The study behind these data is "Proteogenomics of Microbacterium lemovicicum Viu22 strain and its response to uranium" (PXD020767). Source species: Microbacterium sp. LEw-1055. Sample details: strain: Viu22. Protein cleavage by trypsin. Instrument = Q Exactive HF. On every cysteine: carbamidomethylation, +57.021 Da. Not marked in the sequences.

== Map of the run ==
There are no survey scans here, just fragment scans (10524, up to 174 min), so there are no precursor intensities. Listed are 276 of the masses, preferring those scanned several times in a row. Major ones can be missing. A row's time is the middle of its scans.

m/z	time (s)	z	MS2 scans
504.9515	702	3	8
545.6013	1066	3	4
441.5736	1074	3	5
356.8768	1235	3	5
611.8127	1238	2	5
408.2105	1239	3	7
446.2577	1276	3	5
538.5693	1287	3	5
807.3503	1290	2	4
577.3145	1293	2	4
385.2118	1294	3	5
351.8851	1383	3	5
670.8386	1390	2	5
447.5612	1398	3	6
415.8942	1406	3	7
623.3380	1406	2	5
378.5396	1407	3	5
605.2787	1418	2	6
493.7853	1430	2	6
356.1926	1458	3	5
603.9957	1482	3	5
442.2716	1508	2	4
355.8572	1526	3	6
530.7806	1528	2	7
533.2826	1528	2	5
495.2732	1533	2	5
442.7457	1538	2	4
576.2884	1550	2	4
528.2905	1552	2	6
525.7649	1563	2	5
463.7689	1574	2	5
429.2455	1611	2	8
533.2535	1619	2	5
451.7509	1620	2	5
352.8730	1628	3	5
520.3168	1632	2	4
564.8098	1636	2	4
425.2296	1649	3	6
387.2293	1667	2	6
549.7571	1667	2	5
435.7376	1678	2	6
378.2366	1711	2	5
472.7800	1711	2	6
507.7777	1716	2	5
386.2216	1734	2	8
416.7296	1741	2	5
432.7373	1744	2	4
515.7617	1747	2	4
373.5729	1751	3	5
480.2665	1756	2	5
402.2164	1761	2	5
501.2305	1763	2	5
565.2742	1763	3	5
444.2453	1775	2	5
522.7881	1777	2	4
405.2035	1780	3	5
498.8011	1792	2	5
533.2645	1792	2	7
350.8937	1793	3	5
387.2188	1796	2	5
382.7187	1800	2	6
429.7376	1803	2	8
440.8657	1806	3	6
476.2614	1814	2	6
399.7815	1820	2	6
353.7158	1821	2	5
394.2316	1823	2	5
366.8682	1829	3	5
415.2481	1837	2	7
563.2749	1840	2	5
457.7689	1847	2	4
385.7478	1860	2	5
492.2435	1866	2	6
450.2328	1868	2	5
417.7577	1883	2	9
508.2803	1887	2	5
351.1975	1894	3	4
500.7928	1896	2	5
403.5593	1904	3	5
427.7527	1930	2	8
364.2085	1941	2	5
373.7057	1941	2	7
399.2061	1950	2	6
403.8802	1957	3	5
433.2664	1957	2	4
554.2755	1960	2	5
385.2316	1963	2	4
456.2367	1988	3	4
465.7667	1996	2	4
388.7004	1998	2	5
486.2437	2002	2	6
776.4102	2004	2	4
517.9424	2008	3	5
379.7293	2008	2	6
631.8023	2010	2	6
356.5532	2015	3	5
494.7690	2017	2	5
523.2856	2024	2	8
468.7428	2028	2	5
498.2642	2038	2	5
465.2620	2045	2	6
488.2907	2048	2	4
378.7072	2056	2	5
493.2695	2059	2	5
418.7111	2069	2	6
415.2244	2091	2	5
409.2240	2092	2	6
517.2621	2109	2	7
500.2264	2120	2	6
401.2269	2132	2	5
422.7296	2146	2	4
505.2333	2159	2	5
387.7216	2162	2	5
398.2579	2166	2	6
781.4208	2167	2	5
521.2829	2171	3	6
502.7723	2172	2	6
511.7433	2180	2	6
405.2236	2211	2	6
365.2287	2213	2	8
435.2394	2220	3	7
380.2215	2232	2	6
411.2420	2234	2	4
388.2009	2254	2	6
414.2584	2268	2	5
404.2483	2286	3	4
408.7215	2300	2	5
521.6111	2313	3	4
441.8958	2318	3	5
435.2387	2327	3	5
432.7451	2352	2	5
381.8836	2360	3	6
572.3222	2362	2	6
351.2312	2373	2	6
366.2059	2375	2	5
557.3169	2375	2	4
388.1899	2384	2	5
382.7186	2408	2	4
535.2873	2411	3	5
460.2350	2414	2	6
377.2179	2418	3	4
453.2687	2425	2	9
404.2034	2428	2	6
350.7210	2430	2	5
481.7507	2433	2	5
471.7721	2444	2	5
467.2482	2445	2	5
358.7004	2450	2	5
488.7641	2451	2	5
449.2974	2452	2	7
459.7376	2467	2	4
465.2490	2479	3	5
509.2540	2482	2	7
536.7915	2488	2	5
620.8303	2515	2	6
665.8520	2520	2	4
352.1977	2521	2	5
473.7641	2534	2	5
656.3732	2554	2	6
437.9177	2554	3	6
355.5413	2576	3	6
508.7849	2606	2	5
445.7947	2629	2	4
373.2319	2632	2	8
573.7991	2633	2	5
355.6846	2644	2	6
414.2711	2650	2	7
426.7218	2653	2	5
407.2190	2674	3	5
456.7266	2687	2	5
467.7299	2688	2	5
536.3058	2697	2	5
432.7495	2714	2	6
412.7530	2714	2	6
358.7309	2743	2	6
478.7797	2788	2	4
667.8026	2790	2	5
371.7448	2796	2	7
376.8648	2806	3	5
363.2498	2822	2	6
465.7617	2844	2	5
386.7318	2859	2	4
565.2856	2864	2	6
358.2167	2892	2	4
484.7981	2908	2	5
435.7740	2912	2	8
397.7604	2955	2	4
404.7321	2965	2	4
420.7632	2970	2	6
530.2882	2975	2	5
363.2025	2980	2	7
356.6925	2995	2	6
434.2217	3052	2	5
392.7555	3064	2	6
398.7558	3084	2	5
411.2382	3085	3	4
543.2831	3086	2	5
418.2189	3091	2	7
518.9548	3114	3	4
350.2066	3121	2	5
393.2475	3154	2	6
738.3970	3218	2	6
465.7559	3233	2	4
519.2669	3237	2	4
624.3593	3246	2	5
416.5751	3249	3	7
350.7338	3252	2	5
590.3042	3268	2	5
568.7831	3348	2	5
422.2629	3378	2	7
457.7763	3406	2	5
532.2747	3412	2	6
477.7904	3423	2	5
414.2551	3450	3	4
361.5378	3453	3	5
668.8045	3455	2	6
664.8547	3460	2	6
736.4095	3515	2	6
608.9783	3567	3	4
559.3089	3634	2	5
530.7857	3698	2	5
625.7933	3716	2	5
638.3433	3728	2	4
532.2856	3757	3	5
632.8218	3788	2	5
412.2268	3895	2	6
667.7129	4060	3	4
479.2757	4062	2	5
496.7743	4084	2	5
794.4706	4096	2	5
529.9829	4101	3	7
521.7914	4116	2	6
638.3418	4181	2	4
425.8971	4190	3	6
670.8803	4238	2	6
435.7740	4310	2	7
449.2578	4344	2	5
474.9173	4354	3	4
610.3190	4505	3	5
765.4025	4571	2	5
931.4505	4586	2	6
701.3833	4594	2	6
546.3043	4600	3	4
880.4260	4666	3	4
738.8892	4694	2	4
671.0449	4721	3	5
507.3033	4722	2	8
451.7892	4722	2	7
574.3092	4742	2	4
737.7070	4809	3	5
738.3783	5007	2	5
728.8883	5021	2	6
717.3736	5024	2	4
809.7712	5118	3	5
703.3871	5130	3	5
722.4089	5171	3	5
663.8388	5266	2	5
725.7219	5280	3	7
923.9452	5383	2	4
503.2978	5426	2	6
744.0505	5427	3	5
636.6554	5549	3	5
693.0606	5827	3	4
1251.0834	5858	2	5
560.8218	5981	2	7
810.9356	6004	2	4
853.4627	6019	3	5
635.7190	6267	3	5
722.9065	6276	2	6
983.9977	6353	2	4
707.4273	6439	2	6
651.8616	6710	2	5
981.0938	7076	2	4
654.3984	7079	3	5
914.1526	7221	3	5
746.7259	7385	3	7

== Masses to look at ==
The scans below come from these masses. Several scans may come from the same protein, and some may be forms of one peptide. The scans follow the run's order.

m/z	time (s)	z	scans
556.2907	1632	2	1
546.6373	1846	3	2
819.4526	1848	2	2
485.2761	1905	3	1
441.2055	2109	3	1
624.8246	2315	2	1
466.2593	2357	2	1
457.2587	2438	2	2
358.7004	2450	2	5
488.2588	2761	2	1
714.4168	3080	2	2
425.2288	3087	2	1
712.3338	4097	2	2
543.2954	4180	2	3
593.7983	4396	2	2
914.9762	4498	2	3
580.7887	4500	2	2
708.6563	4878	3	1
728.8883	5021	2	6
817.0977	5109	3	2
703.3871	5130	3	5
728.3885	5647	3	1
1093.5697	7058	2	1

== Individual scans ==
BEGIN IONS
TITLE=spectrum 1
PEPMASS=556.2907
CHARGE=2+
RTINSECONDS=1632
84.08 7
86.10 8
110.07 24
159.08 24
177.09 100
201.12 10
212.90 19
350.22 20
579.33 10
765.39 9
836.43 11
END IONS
ID: LVHSAAEGAVTG
Match confidence: strong, 90%
Explained peaks:
177.09: y2
350.22: b3
579.33: b6
765.39: b8
836.43: b9
159.08: y2-H2O
201.12: int(VT)
86.10: imm L/I
110.07: imm H

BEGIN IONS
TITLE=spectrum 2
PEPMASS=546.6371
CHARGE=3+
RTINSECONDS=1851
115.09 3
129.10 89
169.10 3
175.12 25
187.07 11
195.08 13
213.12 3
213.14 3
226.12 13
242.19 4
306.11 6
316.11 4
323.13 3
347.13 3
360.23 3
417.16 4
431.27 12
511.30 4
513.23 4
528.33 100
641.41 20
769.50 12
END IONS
ID: NPQTGEEIKIPAGKR
Match confidence: strong, 90%
Explained peaks:
175.12: y1
360.23: y3
431.27: y4
528.33: y5
641.41: y6
769.50: y7
511.30: y5-NH3
195.08: b2-NH3
323.13: b3-NH3
169.10: int(PA)
187.07: int(GE)
226.12: int(PQ)
242.19: int(IK)
316.11: int(GEE)
417.16: int(TGEE)

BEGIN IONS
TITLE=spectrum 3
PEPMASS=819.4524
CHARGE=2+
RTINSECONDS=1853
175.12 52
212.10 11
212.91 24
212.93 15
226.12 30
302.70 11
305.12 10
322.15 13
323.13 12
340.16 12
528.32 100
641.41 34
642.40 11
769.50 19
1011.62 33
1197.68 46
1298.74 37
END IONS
The same neutral mass as scan 2, at another charge and at about the same time. Shared peaks include scan 2's y1, y5, y6 and y7.
ID: NPQTGEEIKIPAGKR
Match confidence: very strong, 99%
Explained peaks:
175.12: y1
528.32: y5
641.41: y6
769.50: y7
1011.62: y9
1197.68: y11
1298.74: y12
212.10: b2
340.16: b3
322.15: b3-H2O
323.13: b3-NH3
226.12: int(PQ)

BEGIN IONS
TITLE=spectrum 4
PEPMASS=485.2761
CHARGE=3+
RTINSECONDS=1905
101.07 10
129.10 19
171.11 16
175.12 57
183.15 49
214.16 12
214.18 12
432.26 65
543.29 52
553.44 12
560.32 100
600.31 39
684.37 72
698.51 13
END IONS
ID: KLNAAGEPIQGTVR
Match confidence: strong, 90%
Explained peaks:
175.12: y1
432.26: y4
560.32: y5
684.37: b7
543.29: y5-NH3
101.07: imm Q

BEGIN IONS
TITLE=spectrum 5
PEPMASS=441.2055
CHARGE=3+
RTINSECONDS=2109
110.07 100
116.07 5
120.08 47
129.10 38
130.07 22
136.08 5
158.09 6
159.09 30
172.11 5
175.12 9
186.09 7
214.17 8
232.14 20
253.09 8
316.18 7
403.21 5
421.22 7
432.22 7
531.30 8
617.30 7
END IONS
ID: unassigned

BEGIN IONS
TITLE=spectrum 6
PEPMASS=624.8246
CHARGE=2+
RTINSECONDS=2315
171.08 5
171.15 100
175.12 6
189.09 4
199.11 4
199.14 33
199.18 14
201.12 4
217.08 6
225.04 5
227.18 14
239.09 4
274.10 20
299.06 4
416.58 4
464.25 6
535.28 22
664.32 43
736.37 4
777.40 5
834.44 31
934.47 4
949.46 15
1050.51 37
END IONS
ID: VVTDGIEATTSR
Match confidence: very strong, 99%
Explained peaks:
175.12: y1
464.25: y4
535.28: y5
664.32: y6
777.40: y7
834.44: y8
949.46: y9
1050.51: y10
199.14: b2
171.15: a2
171.08: int(TS-H2O)
189.09: int(TS)
201.12: int(VT)
217.08: int(TD)
274.10: int(TDG)

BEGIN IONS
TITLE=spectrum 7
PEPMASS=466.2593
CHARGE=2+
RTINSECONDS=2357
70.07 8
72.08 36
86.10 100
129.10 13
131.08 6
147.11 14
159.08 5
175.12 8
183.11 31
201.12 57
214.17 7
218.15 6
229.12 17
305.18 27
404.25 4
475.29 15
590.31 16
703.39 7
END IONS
ID: EVLDAVSAK
Match confidence: very strong, 99%
Explained peaks:
147.11: y1
218.15: y2
305.18: y3
404.25: y4
475.29: y5
590.31: y6
703.39: y7
229.12: b2
129.10: y1-H2O
201.12: a2
131.08: int(SA-CO)
159.08: int(SA)
72.08: imm V
86.10: imm L/I

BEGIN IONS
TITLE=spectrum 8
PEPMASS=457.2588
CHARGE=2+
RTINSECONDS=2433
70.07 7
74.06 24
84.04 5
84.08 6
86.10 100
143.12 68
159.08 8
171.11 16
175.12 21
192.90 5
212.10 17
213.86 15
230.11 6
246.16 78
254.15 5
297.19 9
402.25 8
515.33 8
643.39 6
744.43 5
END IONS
ID: unassigned

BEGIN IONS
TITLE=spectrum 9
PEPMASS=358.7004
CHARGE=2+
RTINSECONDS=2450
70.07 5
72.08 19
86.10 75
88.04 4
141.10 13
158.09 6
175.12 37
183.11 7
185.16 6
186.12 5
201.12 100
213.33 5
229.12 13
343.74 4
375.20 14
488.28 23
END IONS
ID: no confident match

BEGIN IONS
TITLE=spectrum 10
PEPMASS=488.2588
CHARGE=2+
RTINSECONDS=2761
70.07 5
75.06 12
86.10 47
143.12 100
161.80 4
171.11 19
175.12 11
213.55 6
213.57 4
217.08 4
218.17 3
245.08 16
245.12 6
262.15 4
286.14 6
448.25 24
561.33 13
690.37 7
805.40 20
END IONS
ID: GIDEISVSR
Match confidence: very strong, 99%
Explained peaks:
175.12: y1
262.15: y2
448.25: y4
561.33: y5
690.37: y6
805.40: y7
171.11: b2
286.14: b3
245.12: y2-NH3
143.12: a2
217.08: int(DE-CO)
245.08: int(DE)
86.10: imm L/I

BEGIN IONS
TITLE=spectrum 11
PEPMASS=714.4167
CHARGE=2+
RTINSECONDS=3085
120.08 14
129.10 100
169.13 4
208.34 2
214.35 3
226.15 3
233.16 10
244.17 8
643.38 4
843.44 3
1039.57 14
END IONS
ID: FLKPVAEAAGVTPK
Match confidence: strong, 90%
Explained peaks:
244.17: y2
643.38: y7
843.44: y9
1039.57: y11
129.10: y1-H2O
226.15: y2-H2O
233.16: a2
120.08: imm F

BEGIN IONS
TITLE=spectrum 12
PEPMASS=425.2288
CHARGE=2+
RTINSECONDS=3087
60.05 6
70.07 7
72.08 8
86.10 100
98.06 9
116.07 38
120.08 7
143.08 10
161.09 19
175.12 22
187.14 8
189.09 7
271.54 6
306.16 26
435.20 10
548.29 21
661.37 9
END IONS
ID: STILEMR
Match confidence: very strong, 99%
Explained peaks:
175.12: y1
306.16: y2
435.20: y3
548.29: y4
661.37: y5
189.09: b2
60.05: a1
161.09: a2
86.10: imm L/I

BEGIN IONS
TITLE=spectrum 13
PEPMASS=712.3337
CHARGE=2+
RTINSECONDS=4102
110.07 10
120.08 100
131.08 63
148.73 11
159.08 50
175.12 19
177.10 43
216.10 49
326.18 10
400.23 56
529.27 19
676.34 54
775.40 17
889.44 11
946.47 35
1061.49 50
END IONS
ID: SAGFDGNVFEGPAR
Match confidence: very strong, 99%
Explained peaks:
175.12: y1
400.23: y4
529.27: y5
676.34: y6
775.40: y7
889.44: y8
946.47: y9
1061.49: y10
159.08: b2
216.10: b3
326.18: y3-NH3
131.08: a2
120.08: imm F

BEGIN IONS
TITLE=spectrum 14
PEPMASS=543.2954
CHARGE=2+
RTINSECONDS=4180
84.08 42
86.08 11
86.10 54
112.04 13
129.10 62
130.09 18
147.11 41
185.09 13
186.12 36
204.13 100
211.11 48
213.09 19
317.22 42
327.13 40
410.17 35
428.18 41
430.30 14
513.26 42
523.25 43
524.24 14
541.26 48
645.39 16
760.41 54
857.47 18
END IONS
ID: (ac)-SVPDNTLIGK
Match confidence: very strong, 99%
Explained peaks:
147.11: y1
204.13: y2
317.22: y3
430.30: y4
645.39: y6
760.41: y7
857.47: y8
129.10: y1-H2O
130.09: y1-NH3
186.12: y2-H2O
211.11: b2-H2O
185.09: int(PD-CO)
213.09: int(PD)
327.13: int(PDN)
428.18: int(PDNT)
541.26: int(PDNTL)
84.08: imm K-NH3
86.10: imm L/I

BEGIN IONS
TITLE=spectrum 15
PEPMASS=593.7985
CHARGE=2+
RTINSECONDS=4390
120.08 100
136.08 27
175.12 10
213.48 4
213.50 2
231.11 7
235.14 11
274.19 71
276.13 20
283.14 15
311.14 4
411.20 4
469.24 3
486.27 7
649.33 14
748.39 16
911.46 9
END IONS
ID: GAFYVYPDVR
Match confidence: very strong, 99%
Explained peaks:
175.12: y1
274.19: y2
486.27: y4
649.33: y5
748.39: y6
911.46: y7
276.13: b3
469.24: y4-NH3
283.14: int(FY-CO)
311.14: int(FY)
120.08: imm F
136.08: imm Y

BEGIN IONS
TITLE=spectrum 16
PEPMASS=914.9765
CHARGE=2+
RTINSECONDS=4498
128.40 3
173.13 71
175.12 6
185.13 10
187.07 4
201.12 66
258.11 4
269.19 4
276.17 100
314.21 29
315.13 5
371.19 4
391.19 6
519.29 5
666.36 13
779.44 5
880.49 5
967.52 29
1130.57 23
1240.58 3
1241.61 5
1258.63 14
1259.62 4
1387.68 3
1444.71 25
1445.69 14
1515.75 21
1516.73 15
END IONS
ID: SIIAGEQYSTIFKDTR
Match confidence: very strong, 99%
Explained peaks:
175.12: y1
276.17: y2
391.19: y3
519.29: y4
666.36: y5
779.44: y6
880.49: y7
967.52: y8
1130.57: y9
1258.63: y10
1387.68: y11
1444.71: y12
1515.75: y13
201.12: b2
314.21: b3
1241.61: y10-NH3
173.13: a2
185.13: int(IA)
187.07: int(GE)
258.11: int(EQ)
315.13: int(GEQ)
371.19: int(IAGE)

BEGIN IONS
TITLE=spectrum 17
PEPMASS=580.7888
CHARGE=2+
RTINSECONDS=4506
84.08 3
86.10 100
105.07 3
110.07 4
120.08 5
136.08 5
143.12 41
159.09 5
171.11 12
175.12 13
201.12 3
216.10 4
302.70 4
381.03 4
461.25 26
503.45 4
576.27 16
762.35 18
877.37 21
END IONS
ID: GLIDWDATNR
Match confidence: very strong, 99%
Explained peaks:
175.12: y1
461.25: y4
576.27: y5
762.35: y6
171.11: b2
143.12: a2
216.10: int(TN)
86.10: imm L/I
159.09: imm W

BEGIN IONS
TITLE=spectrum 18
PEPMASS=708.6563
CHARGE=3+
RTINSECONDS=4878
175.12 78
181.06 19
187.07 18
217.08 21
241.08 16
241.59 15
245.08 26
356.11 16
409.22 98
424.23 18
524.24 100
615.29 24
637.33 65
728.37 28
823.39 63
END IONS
ID: SGVAHYLAEDEEDALDYAR
Match confidence: strong, 90%
Explained peaks:
175.12: y1
409.22: y3
524.24: y4
637.33: y5
823.39: y7
615.29: b6
728.37: b7
187.07: int(DA)
217.08: int(ED-CO)
245.08: int(ED)

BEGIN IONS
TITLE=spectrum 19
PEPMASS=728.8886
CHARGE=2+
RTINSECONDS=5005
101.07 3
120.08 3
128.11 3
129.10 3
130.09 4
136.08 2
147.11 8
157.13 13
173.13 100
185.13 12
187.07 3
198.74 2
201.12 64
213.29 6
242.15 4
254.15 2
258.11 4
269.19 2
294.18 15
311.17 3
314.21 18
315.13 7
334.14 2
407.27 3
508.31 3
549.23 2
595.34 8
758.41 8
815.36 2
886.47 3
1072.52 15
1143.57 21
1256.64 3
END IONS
Relative to scan 16, this peptide measures about 372.18 Da lighter. The peaks in common include scan 16's b2 and b3. Moved by the same mass: that scan's y4 to 147.11 (y1 here), y5 to 294.18 (y2 here), y6 to 407.27 (y3 here), y7 to 508.31 (y4 here), y8 to 595.34 (y5 here).
ID: SIIAGEQYSTIFK
Match confidence: very strong, 99%
Explained peaks:
147.11: y1
294.18: y2
407.27: y3
508.31: y4
595.34: y5
758.41: y6
886.47: y7
1072.52: y9
1143.57: y10
1256.64: y11
201.12: b2
314.21: b3
129.10: y1-H2O
130.09: y1-NH3
173.13: a2
157.13: int(IA-CO)
185.13: int(IA)
187.07: int(GE)
242.15: int(IAG)
258.11: int(EQ)
315.13: int(GEQ)
101.07: imm Q
120.08: imm F
136.08: imm Y

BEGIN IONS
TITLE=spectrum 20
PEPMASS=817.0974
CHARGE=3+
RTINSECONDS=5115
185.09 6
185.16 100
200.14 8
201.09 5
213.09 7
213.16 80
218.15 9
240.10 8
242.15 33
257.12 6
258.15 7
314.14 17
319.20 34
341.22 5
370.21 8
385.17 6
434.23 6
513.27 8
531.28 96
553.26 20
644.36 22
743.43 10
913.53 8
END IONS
ID: unassigned

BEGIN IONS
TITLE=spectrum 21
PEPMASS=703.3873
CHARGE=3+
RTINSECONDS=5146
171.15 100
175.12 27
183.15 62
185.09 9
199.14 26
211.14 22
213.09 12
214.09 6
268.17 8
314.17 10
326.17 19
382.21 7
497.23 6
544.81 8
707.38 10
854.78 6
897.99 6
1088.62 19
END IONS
ID: VVDPLGNPIDGLGTVATTGRR
Match confidence: weak, 60%
Close rivals: something else (weak, 40%)
Explained peaks:
175.12: y1
1088.62: y11
544.81: y11(2+)
897.99: y18(2+)
199.14: b2
314.17: b3
171.15: a2
183.15: int(PL-CO)
185.09: int(DP-CO)
211.14: int(PL)
213.09: int(DP)
268.17: int(PLG)
326.17: int(DPL)
382.21: int(PLGN)

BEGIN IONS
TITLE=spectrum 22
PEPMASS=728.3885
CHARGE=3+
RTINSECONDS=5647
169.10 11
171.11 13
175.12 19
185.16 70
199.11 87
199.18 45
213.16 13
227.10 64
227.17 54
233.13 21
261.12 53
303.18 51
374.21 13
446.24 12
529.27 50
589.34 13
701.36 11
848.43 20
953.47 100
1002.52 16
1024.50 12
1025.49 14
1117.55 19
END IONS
ID: IVPYLAQAGFVAPEPTPEQR
Match confidence: strong, 90%
Explained peaks:
175.12: y1
303.18: y2
529.27: y4
953.47: y8
1024.50: y9
213.16: b2
185.16: a2
169.10: int(AP)
171.11: int(VA)
199.11: int(PT)
227.10: int(PE)
233.13: int(PY-CO)
261.12: int(PY)
374.21: int(PYL)

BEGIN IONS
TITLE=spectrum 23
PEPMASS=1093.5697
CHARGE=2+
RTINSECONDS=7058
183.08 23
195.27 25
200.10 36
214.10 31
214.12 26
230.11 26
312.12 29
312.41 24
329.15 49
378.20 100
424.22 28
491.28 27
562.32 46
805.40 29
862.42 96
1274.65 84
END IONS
ID: QAEITQQIAEIVGGADALSSGK
Match confidence: strong, 90%
Explained peaks:
378.20: y4
491.28: y5
562.32: y6
805.40: y9
862.42: y10
1274.65: y14
200.10: b2
329.15: b3
183.08: b2-NH3
312.12: b3-NH3
424.22: b4-H2O
230.11: int(TQ)

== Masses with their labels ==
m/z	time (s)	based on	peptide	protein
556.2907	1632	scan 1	LVHSAAEGAVTG	ilvD
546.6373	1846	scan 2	NPQTGEEIKIPAGKR	-
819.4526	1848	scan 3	NPQTGEEIKIPAGKR	-
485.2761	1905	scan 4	KLNAAGEPIQGTVR	-
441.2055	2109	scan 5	unassigned	-
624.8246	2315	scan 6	VVTDGIEATTSR	ilvD
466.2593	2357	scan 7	EVLDAVSAK	-
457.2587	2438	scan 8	unassigned	-
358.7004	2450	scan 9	unassigned	-
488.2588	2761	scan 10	GIDEISVSR	-
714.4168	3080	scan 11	FLKPVAEAAGVTPK	-
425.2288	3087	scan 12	STILEMR	Xylose ABC transporter ATP-binding protein (A0A4Y3QID6)
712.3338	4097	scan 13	SAGFDGNVFEGPAR	ilvD
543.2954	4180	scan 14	(ac)-SVPDNTLIGK	-
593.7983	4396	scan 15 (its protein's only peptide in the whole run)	GAFYVYPDVR	Aminotransferase (A0A147F9L7) (rests on one peptide)
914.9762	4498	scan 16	SIIAGEQYSTIFKDTR	Sugar ABC transporter substrate-binding protein (A0A147ET96)
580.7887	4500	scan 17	GLIDWDATNR	Xylose ABC transporter ATP-binding protein (A0A4Y3QID6)
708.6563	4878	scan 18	SGVAHYLAEDEEDALDYAR	-
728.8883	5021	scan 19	SIIAGEQYSTIFK	Sugar ABC transporter substrate-binding protein (A0A147ET96)
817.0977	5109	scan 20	unassigned	-
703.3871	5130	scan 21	VVDPLGNPIDGLGTVATTGRR (uncertain)	-
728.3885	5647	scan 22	IVPYLAQAGFVAPEPTPEQR	-
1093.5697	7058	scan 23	QAEITQQIAEIVGGADALSSGK	atpG

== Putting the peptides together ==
- Scans 1, 6 and 13: 3 peptides of Dihydroxy-acid dehydratase (ilvD, A0A147F790, Microbacterium testaceum). These scans cover residues 20-31, 411-424 and 561-572 of its 572 residues.
- Scans 12 and 17: 2 peptides of Xylose ABC transporter ATP-binding protein (xylG_1, A0A4Y3QID6, Microbacterium testaceum). These scans cover residues 2-8 and 112-121 of its 514 residues.
- Scans 16 and 19: 2 peptides of Sugar ABC transporter substrate-binding protein (NS220_15935, A0A147ET96, Microbacterium testaceum). These scans cover residues 300-315 of its 380 residues.